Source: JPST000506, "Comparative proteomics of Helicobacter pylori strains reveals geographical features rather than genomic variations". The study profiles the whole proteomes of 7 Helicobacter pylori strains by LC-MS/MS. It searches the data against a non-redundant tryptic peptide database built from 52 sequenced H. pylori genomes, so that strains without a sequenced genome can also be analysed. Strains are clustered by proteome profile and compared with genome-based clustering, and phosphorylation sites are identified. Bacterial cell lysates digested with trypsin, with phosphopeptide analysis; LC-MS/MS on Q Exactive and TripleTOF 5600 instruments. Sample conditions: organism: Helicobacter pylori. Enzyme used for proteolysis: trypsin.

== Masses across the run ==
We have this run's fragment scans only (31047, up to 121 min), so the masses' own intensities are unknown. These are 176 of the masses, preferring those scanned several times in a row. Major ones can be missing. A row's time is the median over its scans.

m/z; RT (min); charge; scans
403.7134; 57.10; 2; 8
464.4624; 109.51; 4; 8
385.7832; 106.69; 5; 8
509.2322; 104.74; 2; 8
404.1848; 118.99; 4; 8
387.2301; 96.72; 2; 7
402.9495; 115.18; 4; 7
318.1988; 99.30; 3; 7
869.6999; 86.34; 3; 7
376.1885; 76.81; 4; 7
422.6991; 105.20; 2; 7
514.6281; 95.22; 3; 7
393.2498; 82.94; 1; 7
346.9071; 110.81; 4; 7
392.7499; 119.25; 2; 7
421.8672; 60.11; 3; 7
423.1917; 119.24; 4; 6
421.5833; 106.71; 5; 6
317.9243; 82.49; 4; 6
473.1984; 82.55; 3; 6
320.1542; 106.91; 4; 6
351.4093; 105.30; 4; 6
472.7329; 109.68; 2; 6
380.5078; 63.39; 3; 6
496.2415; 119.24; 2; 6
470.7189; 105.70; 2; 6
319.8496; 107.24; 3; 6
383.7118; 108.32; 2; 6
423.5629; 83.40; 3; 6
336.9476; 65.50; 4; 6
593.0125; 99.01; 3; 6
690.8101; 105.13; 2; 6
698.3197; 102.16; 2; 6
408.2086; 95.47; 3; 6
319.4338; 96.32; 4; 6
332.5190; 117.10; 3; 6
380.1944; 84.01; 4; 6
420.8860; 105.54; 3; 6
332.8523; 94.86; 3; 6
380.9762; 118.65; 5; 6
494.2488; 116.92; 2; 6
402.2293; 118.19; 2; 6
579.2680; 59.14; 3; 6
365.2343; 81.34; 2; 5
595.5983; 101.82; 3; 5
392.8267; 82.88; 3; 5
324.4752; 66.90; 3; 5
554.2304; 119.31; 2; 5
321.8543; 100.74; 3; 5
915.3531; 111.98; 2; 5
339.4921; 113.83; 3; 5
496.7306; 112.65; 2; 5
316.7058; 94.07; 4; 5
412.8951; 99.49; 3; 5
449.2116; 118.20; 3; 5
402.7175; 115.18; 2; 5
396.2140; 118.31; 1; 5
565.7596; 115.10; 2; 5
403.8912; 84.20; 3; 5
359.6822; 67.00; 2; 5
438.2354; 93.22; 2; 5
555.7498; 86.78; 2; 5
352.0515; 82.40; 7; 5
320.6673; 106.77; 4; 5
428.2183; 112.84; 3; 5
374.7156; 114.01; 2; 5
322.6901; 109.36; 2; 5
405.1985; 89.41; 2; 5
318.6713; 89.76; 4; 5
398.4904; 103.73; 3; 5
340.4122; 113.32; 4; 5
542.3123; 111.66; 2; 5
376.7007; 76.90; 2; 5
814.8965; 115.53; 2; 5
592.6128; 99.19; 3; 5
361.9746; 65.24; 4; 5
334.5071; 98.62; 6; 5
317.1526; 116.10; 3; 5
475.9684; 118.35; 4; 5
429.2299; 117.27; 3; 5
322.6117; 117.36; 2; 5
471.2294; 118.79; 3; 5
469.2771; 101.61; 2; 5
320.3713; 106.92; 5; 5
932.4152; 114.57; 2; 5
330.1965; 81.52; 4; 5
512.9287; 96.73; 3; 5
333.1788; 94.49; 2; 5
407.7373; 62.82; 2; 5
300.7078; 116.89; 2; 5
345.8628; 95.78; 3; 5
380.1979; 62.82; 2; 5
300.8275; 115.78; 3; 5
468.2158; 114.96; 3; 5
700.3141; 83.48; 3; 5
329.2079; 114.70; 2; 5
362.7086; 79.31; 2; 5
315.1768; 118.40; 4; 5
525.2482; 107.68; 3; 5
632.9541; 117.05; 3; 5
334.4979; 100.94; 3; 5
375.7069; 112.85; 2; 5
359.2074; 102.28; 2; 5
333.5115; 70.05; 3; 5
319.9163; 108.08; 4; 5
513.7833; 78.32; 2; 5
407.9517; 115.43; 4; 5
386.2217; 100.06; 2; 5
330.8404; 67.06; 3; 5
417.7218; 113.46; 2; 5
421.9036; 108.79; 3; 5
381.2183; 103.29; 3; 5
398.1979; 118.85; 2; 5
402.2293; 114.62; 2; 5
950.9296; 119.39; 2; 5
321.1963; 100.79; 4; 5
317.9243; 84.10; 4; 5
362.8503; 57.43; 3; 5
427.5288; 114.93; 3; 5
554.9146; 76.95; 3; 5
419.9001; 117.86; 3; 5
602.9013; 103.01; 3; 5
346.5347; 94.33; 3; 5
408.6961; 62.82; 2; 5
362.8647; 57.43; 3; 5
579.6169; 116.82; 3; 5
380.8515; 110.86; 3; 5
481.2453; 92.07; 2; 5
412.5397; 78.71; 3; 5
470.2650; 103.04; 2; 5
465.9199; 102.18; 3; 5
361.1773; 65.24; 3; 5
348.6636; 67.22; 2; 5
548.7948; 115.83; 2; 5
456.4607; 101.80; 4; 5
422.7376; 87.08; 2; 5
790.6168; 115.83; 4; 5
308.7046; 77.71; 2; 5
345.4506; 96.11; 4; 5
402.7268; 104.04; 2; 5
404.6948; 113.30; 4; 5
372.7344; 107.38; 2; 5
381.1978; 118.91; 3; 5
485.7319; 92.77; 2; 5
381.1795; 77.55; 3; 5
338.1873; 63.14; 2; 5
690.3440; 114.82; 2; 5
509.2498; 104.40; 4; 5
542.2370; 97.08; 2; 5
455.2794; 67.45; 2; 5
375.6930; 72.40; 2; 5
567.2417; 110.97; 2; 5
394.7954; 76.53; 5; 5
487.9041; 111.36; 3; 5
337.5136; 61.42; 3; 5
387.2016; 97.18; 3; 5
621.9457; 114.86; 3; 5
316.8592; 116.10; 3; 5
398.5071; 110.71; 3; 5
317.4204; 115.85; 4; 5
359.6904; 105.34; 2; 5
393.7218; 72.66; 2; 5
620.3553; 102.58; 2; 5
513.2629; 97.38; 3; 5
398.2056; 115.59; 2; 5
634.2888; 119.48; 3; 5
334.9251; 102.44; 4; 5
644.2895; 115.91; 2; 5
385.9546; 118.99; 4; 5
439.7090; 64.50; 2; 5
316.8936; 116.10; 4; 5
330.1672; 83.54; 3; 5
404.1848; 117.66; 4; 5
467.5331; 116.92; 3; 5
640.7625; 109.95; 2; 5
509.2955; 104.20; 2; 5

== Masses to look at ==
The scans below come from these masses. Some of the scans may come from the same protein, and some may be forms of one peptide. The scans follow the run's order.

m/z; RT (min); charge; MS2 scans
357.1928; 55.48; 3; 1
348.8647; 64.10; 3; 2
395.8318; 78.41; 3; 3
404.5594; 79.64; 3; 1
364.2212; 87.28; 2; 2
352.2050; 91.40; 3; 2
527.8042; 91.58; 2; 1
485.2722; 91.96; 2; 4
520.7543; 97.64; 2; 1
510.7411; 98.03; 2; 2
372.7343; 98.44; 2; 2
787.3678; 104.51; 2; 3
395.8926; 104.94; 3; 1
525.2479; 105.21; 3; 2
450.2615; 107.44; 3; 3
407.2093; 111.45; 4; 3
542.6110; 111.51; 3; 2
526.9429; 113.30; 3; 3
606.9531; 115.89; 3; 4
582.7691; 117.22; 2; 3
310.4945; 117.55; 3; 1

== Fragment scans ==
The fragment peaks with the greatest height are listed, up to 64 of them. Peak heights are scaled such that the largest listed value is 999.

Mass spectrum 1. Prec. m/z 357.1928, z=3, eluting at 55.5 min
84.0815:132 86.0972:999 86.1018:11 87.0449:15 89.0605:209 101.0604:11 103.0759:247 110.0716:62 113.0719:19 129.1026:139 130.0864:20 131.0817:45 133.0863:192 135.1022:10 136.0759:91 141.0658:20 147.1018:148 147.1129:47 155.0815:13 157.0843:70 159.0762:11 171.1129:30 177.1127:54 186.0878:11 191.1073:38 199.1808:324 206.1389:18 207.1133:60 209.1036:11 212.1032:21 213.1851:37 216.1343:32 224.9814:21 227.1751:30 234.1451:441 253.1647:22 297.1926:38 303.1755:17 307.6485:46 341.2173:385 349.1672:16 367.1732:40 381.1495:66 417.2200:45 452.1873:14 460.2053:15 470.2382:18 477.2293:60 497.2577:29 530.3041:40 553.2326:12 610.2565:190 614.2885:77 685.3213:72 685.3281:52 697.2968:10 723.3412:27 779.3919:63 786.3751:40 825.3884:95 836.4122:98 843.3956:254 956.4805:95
Identified fragments: y1 (147.1129) | y2 (234.1451) | y4 (477.2293) | y5 (614.2885) | y5^2 (307.6485) | y6 (685.3281) | y7 (786.3751) | y8 (843.3956) | y9 (956.4805) | b2 (227.1751) | y1-H2O (129.1026) | y1-NH3 (130.0864) | y2-H2O (216.1343) | y4-NH3 (460.2053) | y8-H2O (825.3884) | a2 (199.1808) | GT-CO internal (131.0817) | GT-H2O internal (141.0658) | GT internal (159.0762) | IG internal (171.1129) | AH internal (209.1036) | GTAH internal (367.1732) | HQD internal (381.1495) | AHQD internal (452.1873) | K-NH3 immonium (84.0815) | L/I immonium (86.0972) | H immonium (110.0716)
Putative peptide: IIGTAHQDSK
Confidence: firm
Lower-ranked matches: nothing close

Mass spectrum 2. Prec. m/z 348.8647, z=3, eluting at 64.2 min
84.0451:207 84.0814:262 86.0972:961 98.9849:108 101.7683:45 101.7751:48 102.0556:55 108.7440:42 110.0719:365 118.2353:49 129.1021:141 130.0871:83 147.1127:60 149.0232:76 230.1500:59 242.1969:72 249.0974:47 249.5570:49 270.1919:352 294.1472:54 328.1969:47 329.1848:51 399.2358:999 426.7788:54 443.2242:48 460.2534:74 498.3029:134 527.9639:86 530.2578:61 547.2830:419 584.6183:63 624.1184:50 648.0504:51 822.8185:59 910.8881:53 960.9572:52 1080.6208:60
Identified fragments: y1 (147.1127) | y4 (460.2534) | y5 (547.2830) | b2 (270.1919) | b3 (399.2358) | b4 (498.3029) | y1-H2O (129.1021) | y1-NH3 (130.0871) | y3-H2O (328.1969) | y3-NH3 (329.1848) | y4-NH3 (443.2242) | y5-NH3 (530.2578) | a2 (242.1969) | E-H2O immonium (84.0451) | K-NH3 immonium (84.0814) | L/I immonium (86.0972) | E immonium (102.0556)
Putative peptide: RLEVSNQAK
Confidence: firm
Lower-ranked matches: nothing close

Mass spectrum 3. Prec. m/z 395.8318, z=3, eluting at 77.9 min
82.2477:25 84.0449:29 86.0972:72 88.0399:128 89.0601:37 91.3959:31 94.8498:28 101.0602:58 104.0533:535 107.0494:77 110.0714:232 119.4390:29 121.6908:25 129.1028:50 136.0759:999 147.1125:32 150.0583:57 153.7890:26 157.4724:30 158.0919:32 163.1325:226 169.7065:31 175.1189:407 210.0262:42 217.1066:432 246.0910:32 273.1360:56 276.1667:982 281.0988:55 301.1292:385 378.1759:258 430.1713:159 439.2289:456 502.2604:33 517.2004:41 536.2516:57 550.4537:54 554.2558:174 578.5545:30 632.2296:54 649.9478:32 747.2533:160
Identified fragments: y1 (175.1189) | y2 (276.1667) | y3 (439.2289) | y4 (554.2558) | b2 (301.1292) | b3 (430.1713) | b4 (517.2004) | b5 (632.2296) | b6 (747.2533) | y1-NH3 (158.0919) | a2 (273.1360) | E-H2O immonium (84.0449) | D immonium (88.0399) | H immonium (110.0714) | Y immonium (136.0759)
Putative peptide: YHESDDYTR
Confidence: firm
Lower-ranked matches: nothing close

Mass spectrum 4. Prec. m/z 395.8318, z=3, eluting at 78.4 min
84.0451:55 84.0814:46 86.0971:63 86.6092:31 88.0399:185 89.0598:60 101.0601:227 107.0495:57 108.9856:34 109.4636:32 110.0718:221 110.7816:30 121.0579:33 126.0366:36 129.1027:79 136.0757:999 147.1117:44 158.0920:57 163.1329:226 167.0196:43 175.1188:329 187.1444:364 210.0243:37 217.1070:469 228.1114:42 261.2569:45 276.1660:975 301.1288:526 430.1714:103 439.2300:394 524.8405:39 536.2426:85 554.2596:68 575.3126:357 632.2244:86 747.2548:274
Same precursor as scan 3. The peaks in common include scan 3's b2, b3, b5, b6, y1, y2, y3 and y4.
Identified fragments: y1 (175.1188) | y2 (276.1660) | y3 (439.2300) | y4 (554.2596) | b2 (301.1288) | b3 (430.1714) | b5 (632.2244) | b6 (747.2548) | y1-NH3 (158.0920) | y4-H2O (536.2426) | E-H2O immonium (84.0451) | D immonium (88.0399) | H immonium (110.0718) | Y immonium (136.0757)
Putative peptide: YHESDDYTR
Confidence: firm
Lower-ranked matches: nothing close

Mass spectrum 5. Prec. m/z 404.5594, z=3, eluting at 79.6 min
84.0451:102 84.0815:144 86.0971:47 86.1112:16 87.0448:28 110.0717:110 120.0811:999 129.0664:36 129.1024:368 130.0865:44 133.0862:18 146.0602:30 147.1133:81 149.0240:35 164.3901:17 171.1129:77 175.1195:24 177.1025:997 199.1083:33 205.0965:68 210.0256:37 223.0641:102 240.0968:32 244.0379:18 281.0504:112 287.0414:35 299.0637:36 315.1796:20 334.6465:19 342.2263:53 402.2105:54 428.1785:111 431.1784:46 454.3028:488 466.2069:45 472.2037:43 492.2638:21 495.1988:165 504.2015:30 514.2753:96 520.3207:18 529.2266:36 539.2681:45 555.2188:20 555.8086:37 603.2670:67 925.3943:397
Identified fragments: y1 (147.1133) | y4 (454.3028) | y6^2 (342.2263) | y10^2 (555.8086) | b2 (199.1083) | b5 (529.2266) | y1-H2O (129.1024) | y1-NH3 (130.0865) | a2 (171.1129) | K-NH3 immonium (84.0815) | L/I immonium (86.0971)
Putative peptide: TPTNDTKPPLK
Confidence: firm
Lower-ranked matches: nothing close

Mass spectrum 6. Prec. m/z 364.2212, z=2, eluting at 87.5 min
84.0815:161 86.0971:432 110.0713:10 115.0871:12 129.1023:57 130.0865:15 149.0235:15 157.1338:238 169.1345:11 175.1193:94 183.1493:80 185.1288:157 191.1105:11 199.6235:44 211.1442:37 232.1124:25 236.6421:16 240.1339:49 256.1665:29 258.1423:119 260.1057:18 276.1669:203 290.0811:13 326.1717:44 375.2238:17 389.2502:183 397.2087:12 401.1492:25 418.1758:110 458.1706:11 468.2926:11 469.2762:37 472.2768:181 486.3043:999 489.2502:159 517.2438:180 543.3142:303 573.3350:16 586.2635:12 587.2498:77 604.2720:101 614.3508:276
Identified fragments: y3 (375.2238) | y4 (472.2768) | y4^2 (236.6421) | y5 (543.3142) | y6 (614.3508) | b2 (185.1288) | b3 (256.1665) | y1-H2O (129.1023) | y1-NH3 (130.0865) | y2-H2O (258.1423) | a2 (157.1338) | AAP internal (240.1339) | PVE internal (326.1717) | APVE internal (397.2087) | K-NH3 immonium (84.0815) | L/I immonium (86.0971)
Putative peptide: LAAPVEK
Confidence: tentative
Lower-ranked matches: nothing close

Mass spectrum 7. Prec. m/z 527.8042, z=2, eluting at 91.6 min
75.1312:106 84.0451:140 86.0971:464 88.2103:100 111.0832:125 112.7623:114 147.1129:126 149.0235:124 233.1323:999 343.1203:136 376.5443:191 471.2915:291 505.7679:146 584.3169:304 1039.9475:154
Identified fragments: y1 (147.1129) | y4 (471.2915) | b5 (584.3169) | Q-NH3 immonium (84.0451) | L/I immonium (86.0971)
Putative peptide: QAIRDPNIK
Confidence: good
Lower-ranked matches: nothing close

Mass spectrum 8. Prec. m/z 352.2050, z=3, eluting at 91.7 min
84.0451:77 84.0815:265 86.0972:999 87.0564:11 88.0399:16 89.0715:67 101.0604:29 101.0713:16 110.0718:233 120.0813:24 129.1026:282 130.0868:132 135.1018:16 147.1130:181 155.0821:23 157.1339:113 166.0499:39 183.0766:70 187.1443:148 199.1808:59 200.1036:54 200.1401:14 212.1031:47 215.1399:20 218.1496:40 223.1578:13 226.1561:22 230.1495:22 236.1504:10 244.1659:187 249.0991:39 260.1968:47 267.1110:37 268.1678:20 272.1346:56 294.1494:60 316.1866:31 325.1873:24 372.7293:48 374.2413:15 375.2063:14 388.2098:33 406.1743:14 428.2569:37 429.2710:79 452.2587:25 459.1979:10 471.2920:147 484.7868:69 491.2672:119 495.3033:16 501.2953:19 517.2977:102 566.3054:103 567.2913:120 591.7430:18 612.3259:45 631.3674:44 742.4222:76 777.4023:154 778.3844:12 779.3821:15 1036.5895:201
Identified fragments: y1 (147.1130) | y2 (260.1968) | y3 (374.2413) | y4 (471.2920) | y4^2 (236.1504) | y6 (742.4222) | y7^2 (428.2569) | b2 (200.1036) | y1-H2O (129.1026) | y1-NH3 (130.0868) | b2-NH3 (183.0766) | b4-NH3 (452.2587) | b5-H2O (566.3054) | b5-NH3 (567.2913) | b7-H2O (777.4023) | b7-NH3 (778.3844) | a1 (101.0713) | PN internal (212.1031) | RD internal (272.1346) | PNI internal (325.1873) | Q-NH3 immonium (84.0451) | K-NH3 immonium (84.0815) | L/I immonium (86.0972) | N immonium (87.0564) | D immonium (88.0399)
Putative peptide: QAIRDPNIK
Confidence: firm
Lower-ranked matches: nothing close

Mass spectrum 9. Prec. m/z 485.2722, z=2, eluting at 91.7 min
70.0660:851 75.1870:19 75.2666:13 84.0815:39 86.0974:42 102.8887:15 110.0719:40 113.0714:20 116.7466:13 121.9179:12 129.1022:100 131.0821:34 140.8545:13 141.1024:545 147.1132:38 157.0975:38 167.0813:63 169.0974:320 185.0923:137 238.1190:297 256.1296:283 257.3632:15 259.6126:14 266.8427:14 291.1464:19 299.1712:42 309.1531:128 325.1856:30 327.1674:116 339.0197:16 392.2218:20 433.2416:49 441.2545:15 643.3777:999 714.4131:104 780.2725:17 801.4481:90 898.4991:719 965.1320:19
Identified fragments: y1 (147.1132) | y4 (433.2416) | y6 (643.3777) | y7 (714.4131) | y8 (801.4481) | y9 (898.4991) | b2 (169.0974) | b3 (256.1296) | b4 (327.1674) | y1-H2O (129.1022) | y8-H2O^2 (392.2218) | b3-H2O (238.1190) | b4-H2O (309.1531) | a2 (141.1024) | a4 (299.1712) | PS-CO internal (157.0975) | PS-H2O internal (167.0813) | PS internal (185.0923) | PLN internal (325.1856) | P immonium (70.0660) | K-NH3 immonium (84.0815) | L/I immonium (86.0974)
Putative peptide: APSAPLNTAK
Confidence: firm
Lower-ranked matches: nothing close

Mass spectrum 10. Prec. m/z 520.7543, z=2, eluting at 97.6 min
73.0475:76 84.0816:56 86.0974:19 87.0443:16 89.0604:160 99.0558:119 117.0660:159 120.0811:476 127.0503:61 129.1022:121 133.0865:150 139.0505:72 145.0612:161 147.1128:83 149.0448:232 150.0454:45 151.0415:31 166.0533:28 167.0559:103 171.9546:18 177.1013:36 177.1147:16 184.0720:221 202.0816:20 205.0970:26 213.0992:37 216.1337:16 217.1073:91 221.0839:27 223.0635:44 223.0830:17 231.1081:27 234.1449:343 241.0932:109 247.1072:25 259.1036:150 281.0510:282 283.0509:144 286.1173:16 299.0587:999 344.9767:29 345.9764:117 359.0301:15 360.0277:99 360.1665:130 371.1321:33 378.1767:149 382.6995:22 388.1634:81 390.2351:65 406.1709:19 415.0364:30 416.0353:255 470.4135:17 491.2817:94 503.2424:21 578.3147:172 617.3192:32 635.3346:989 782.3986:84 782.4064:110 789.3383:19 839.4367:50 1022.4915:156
Identified fragments: y1 (147.1128) | y2 (234.1449) | y4 (390.2351) | y5 (491.2817) | y6 (578.3147) | y7 (635.3346) | y8 (782.4064) | y9 (839.4367) | b2 (145.0612) | b3 (202.0816) | b4 (259.1036) | b5 (406.1709) | y1-H2O (129.1022) | y2-H2O (216.1337) | y7-H2O (617.3192) | y8-H2O^2 (382.6995) | b2-H2O (127.0503) | b3-H2O (184.0720) | b4-H2O (241.0932) | b5-H2O (388.1634) | a2 (117.0660) | a4 (231.1081) | a5 (378.1767) | GF-CO internal (177.1013) | GF internal (205.0970) | K-NH3 immonium (84.0816) | F immonium (120.0811)
Putative peptide: GSGGFGSTGVSK
Confidence: firm
Lower-ranked matches: nothing close

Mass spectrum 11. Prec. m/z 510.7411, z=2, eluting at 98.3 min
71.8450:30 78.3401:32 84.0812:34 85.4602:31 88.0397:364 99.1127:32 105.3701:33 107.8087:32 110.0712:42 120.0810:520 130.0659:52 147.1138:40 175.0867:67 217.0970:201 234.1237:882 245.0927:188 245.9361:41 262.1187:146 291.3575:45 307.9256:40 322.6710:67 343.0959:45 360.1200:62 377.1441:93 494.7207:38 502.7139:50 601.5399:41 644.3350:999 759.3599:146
Identified fragments: y1 (147.1138) | y6 (644.3350) | y6^2 (322.6710) | y7 (759.3599) | b2 (262.1187) | b3 (377.1441) | b2-NH3 (245.0927) | b3-NH3 (360.1200) | a2 (234.1237) | K-NH3 immonium (84.0812) | D immonium (88.0397) | F immonium (120.0810)
Putative peptide: NFDPNNATK
Confidence: good
Lower-ranked matches: nothing close

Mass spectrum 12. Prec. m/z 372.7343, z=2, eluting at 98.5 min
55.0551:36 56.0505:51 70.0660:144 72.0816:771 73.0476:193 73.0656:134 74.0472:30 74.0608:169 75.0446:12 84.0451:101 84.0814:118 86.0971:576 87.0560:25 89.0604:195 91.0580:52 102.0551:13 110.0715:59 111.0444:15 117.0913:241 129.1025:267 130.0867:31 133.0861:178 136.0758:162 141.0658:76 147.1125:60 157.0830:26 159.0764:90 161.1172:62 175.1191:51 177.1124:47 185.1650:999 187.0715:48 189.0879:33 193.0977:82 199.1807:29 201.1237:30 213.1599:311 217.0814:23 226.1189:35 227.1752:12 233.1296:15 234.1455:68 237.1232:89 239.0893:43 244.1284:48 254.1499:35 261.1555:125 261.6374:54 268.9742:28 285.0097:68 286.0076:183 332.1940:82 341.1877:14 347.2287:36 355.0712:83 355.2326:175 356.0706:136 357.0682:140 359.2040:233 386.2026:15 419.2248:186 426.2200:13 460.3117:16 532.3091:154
Identified fragments: y1 (147.1125) | y2 (261.1555) | y3 (332.1940) | y4 (419.2248) | y5 (532.3091) | b2 (213.1599) | y1-H2O (129.1025) | y1-NH3 (130.0867) | y2-NH3 (244.1284) | a2 (185.1650) | SA-H2O internal (141.0658) | SA internal (159.0764) | LL-CO internal (199.1807) | LS internal (201.1237) | LL internal (227.1752) | LSAN internal (386.2026) | V immonium (72.0816) | K-NH3 immonium (84.0814) | L/I immonium (86.0971) | N immonium (87.0560)
Putative peptide: VLLSANK
Confidence: firm
Lower-ranked matches: nothing close

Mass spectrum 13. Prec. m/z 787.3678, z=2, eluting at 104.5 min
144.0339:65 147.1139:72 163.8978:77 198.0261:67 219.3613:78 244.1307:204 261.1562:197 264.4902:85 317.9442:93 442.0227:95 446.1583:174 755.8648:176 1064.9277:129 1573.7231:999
Identified fragments: y1 (147.1139) | y2 (261.1562) | b4 (446.1583) | y2-NH3 (244.1307) | prec (1573.7231)
Putative peptide: SNDELGHM[Oxidation]QTAINK
Confidence: tentative
Lower-ranked matches: nothing close

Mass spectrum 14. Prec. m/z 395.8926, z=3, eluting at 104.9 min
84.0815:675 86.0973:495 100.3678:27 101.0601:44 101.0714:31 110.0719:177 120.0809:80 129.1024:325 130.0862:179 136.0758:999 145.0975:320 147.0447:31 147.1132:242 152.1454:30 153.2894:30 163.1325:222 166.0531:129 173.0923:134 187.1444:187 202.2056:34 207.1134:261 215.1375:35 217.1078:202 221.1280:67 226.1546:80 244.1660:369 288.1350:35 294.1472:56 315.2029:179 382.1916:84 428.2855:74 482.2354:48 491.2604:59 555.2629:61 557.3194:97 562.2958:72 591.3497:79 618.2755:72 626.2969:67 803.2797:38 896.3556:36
Identified fragments: y1 (147.1132) | y2 (244.1660) | y3 (315.2029) | y4 (428.2855) | y5 (591.3497) | b3^2 (173.0923) | b4 (482.2354) | y1-H2O (129.1024) | y1-NH3 (130.0862) | y2-H2O (226.1546) | K-NH3 immonium (84.0815) | L/I immonium (86.0973) | H immonium (110.0719) | Y immonium (136.0758)
Putative peptide: KDTHLYIAPK
Confidence: firm
Lower-ranked matches: nothing close

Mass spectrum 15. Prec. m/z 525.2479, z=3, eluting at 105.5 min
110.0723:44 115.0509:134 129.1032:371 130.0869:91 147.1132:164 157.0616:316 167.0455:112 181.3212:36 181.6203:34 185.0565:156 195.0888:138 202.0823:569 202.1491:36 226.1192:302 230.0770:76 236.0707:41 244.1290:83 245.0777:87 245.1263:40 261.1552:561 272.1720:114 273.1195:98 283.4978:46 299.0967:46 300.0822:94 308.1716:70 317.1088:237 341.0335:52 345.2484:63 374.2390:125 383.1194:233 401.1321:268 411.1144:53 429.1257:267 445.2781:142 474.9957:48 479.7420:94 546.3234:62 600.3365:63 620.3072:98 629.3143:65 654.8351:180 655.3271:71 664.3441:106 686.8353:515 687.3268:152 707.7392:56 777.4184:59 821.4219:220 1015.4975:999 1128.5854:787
Identified fragments: y1 (147.1132) | y2 (261.1552) | y3 (374.2390) | y4 (445.2781) | y5 (546.3234) | y7 (821.4219) | y8^2 (479.7420) | y9 (1015.4975) | y10 (1128.5854) | y11^2 (629.3143) | y12^2 (686.8353) | b2 (202.0823) | b3 (317.1088) | y1-H2O (129.1032) | y1-NH3 (130.0869) | y2-NH3 (244.1290) | y11-H2O^2 (620.3072) | y12-CH4SO^2 (654.8351) | b2-NH3 (185.0565) | b3-H2O (299.0967) | b3-NH3 (300.0822) | b4-NH3 (429.1257) | GH internal (195.0888) | ND internal (230.0770) | DE internal (245.0777) | LGH internal (308.1716) | H immonium (110.0723)
Putative peptide: SNDELGHM[Oxidation]QTAINK
Confidence: firm
Lower-ranked matches: nothing close

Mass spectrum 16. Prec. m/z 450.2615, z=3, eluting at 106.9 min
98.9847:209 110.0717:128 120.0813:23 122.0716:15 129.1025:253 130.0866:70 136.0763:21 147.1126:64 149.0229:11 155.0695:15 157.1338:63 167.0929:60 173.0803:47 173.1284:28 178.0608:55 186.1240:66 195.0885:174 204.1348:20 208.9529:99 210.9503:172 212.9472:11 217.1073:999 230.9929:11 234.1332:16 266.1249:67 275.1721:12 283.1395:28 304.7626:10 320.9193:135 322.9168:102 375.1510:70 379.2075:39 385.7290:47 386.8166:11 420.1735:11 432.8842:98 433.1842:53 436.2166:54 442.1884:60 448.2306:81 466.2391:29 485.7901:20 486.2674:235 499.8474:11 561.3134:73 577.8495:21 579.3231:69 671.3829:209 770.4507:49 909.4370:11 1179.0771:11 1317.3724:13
Identified fragments: y1 (147.1126) | y2 (204.1348) | y3 (275.1721) | y5 (486.2674) | y7 (671.3829) | y8 (770.4507) | y8^2 (385.7290) | y10^2 (485.7901) | y12^2 (577.8495) | b2 (195.0885) | b3 (266.1249) | b4 (379.2075) | b5 (466.2391) | b6 (579.3231) | y1-H2O (129.1025) | y1-NH3 (130.0866) | y2-H2O (186.1240) | b5-H2O (448.2306) | b6-H2O (561.3134) | a2 (167.0929) | PNA internal (283.1395) | H immonium (110.0717)
Putative peptide: GHALSIVGKPNAGK
Confidence: firm
Lower-ranked matches: nothing close

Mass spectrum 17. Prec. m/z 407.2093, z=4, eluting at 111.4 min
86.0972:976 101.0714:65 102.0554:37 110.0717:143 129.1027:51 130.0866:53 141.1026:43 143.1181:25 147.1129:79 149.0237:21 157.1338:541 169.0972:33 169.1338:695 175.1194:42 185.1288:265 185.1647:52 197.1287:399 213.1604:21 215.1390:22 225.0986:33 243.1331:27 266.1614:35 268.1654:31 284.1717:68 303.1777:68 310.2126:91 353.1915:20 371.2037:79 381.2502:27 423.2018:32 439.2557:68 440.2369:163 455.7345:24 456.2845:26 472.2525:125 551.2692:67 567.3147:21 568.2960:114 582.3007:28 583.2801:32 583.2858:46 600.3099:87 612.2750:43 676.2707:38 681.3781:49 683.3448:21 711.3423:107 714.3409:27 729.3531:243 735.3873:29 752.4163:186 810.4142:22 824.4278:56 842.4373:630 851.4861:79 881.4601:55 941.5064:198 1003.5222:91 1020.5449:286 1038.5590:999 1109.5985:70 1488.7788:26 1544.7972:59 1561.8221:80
Identified fragments: y1 (175.1194) | y2 (303.1777) | y3 (440.2369) | y4 (568.2960) | y5 (681.3781) | y6 (752.4163) | y7 (851.4861) | b5 (676.2707) | y4-NH3 (551.2692) | y6-NH3 (735.3873) | b5-CH4SO (612.2750) | b6-CH4SO (711.3423) | b7-CH4SO (810.4142) | L/I immonium (86.0972) | Q immonium (101.0714) | E immonium (102.0554) | H immonium (110.0717)
Putative peptide: M[Oxidation]DREQVVALQHQR
Confidence: firm
Lower-ranked matches: nothing close

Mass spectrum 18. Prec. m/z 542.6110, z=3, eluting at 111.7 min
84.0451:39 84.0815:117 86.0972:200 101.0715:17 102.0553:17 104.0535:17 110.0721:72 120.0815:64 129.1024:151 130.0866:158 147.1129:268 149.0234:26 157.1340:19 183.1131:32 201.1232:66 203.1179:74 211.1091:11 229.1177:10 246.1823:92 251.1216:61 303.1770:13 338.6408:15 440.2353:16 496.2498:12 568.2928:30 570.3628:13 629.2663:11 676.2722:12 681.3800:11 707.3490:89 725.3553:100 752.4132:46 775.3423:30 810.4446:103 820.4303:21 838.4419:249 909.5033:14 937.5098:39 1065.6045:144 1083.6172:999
Same neutral mass as scan 17, at another charge and at about the same time. Recurring here: that scan's b5, y2, y3, y4, y5 and y6.
Identified fragments: y2 (303.1770) | y3 (440.2353) | y4 (568.2928) | y5 (681.3800) | y6 (752.4132) | b5 (676.2722) | b5^2 (338.6408) | b6 (775.3423) | E-H2O immonium (84.0451) | L/I immonium (86.0972) | Q immonium (101.0715) | E immonium (102.0553) | M immonium (104.0535) | H immonium (110.0721)
Putative peptide: M[Oxidation]DREQVVALQHQR
Confidence: good
Lower-ranked matches: nothing close

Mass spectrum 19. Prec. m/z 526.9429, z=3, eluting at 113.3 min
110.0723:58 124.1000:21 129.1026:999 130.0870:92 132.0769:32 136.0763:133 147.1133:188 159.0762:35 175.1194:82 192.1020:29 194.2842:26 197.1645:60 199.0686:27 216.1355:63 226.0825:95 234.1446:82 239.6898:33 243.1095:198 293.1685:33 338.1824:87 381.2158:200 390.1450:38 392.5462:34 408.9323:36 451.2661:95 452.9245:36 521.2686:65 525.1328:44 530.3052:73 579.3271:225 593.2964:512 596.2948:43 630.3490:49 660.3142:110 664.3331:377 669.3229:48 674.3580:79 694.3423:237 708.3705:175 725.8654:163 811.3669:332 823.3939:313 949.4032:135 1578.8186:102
Identified fragments: y1 (175.1194) | y2 (338.1824) | y3 (451.2661) | y4 (579.3271) | y5 (708.3705) | y6 (823.3939) | y10^2 (669.3229) | y11^2 (725.8654) | y10-H2O^2 (660.3142) | b11-NH3^2 (694.3423) | prec-NH3^3 (521.2686) | prec (1578.8186) | Y immonium (136.0763)
Putative peptide: KLEQEKDEQLYR
Confidence: firm
Lower-ranked matches: nothing close
Probable second peptide in the scan: NQM[Oxidation]APDFSK, charge 2, m/z 527.24; its peaks: y1 (147.1133) | y2 (234.1446) | b2 (243.1095) | y3 (381.2158) | b3 (390.1450) | y5 (593.2964) | y6 (664.3331) | y7 (811.3669)

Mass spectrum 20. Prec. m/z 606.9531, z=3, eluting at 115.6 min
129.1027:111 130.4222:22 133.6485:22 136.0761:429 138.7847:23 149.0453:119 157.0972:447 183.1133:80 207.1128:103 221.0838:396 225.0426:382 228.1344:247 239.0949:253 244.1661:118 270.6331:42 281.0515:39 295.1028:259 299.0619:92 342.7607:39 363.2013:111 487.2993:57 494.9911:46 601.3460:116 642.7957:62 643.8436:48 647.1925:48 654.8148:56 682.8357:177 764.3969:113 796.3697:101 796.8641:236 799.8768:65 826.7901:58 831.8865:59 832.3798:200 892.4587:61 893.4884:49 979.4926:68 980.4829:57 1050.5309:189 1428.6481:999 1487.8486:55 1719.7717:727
Identified fragments: y2 (244.1661) | y4 (487.2993) | y5 (601.3460) | y6 (764.3969) | y7 (892.4587) | y8 (979.4926) | y9 (1050.5309) | y11^2 (642.7957) | y13 (1428.6481) | y14^2 (796.3697) | y15^2 (831.8865) | y16 (1719.7717) | b2 (157.0972) | b3 (228.1344) | y15-CH4SO^2 (799.8768) | a2 (129.1027) | Y immonium (136.0761)
Putative peptide: VGAYGSSM[Oxidation]ASQYNSRPK
Confidence: firm
Lower-ranked matches: nothing close

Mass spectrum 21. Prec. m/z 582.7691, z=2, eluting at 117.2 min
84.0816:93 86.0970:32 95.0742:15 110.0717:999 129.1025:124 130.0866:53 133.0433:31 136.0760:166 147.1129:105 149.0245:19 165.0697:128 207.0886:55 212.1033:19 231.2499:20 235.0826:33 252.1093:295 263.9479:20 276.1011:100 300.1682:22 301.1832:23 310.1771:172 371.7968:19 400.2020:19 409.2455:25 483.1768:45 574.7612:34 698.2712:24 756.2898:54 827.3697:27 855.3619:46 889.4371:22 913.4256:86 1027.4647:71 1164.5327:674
Identified fragments: y1 (147.1129) | y2 (310.1771) | y3 (409.2455) | y7 (913.4256) | y8 (1027.4647) | b2 (252.1093) | b4 (483.1768) | b6 (756.2898) | b7 (855.3619) | y1-H2O (129.1025) | y1-NH3 (130.0866) | b2-NH3 (235.0826) | a7 (827.3697) | prec (1164.5327) | K-NH3 immonium (84.0816) | L/I immonium (86.0970) | H immonium (110.0717) | C(cam) immonium (133.0433) | Y immonium (136.0760)
Putative peptide: HNAC[Carbamidomethyl]LC[Carbamidomethyl]VYK
Confidence: firm
Lower-ranked matches: nothing close

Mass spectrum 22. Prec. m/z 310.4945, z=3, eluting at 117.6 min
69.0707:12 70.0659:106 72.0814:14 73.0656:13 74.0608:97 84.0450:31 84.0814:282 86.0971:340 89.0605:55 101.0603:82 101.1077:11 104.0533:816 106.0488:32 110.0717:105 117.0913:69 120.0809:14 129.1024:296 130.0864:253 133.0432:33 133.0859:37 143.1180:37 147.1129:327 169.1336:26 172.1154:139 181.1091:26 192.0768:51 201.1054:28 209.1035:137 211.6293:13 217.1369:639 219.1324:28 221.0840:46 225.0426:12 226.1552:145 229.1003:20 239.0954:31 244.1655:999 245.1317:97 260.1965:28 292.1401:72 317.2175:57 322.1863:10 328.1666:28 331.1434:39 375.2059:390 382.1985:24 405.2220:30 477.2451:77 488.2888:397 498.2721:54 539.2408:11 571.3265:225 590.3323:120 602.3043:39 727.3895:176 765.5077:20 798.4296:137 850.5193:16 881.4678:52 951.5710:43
Identified fragments: y1 (147.1129) | y1^2 (74.0608) | y2 (260.1965) | y3 (317.2175) | y4 (477.2451) | y5 (590.3323) | y6 (727.3895) | y7 (798.4296) | y1-H2O (129.1024) | y1-NH3 (130.0864) | AHL internal (322.1863) | LC[Carbamidomethyl]G internal (331.1434) | K-NH3 immonium (84.0814) | L/I immonium (86.0971) | K immonium (101.1077) | M immonium (104.0533) | H immonium (110.0717) | C(cam) immonium (133.0432)
Putative peptide: MAHLC[Carbamidomethyl]GIK
Confidence: firm
Lower-ranked matches: nothing close

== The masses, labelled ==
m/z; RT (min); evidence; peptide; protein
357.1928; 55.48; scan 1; IIGTAHQDSK; ftsA
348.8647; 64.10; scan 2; RLEVSNQAK; ribA
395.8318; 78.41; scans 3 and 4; YHESDDYTR; ftsA
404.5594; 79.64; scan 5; TPTNDTKPPLK; Competence protein (A0AAE7P6A4)
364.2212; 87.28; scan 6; LAAPVEK (uncertain); ftsA, if the peptide is right
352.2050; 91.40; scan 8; QAIRDPNIK; a variant or close relative of Competence protein (A0AAE7P6A4)
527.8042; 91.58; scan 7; QAIRDPNIK; a variant or close relative of Competence protein (A0AAE7P6A4)
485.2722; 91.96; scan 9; APSAPLNTAK; ftsA
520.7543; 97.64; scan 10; GSGGFGSTGVSK; dut
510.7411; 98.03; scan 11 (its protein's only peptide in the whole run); NFDPNNATK; dcd (rests on one peptide)
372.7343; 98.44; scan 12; VLLSANK; Methyl-accepting chemotaxis protein (A0AB37UXN8)
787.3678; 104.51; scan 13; SNDELGHM[Oxidation]QTAINK (uncertain); Methyl-accepting chemotaxis protein (A0AB37UXN8), if the peptide is right
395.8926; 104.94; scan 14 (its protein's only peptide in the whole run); KDTHLYIAPK; rqcP (rests on one peptide)
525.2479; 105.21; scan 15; SNDELGHM[Oxidation]QTAINK; Methyl-accepting chemotaxis protein (A0AB37UXN8)
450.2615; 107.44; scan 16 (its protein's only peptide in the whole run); GHALSIVGKPNAGK; mnmE (rests on one peptide)
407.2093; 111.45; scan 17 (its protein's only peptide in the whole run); M[Oxidation]DREQVVALQHQR; frxA (rests on one peptide)
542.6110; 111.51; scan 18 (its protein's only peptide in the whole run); M[Oxidation]DREQVVALQHQR; frxA (rests on one peptide)
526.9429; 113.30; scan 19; KLEQEKDEQLYR; TolC family protein (A0AB36KC97)
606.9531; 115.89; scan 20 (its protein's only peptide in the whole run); VGAYGSSM[Oxidation]ASQYNSRPK; lysA (rests on one peptide)
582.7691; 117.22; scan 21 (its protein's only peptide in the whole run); HNAC[Carbamidomethyl]LC[Carbamidomethyl]VYK; pth (rests on one peptide)
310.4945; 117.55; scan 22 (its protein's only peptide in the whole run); MAHLC[Carbamidomethyl]GIK; mqnC (rests on one peptide)

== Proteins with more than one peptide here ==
- Scans 1, 3, 4 and 9: 3 peptides of Cell division protein FtsA (ftsA, O25629). These scans cover residues 31-40, 423-431 and 456-465 of its 492 residues. Scan 6 may belong here too.
- Scans 5, 7 and 8: 2 peptides of Competence protein (HG562_07560, A0AAE7P6A4) or of its close relatives.
- Scans 12 and 15: 2 peptides of Methyl-accepting chemotaxis protein (EC547_07310, A0AB37UXN8). These scans cover residues 211-217 and 361-374 of its 675 residues. Scan 13 may belong here too.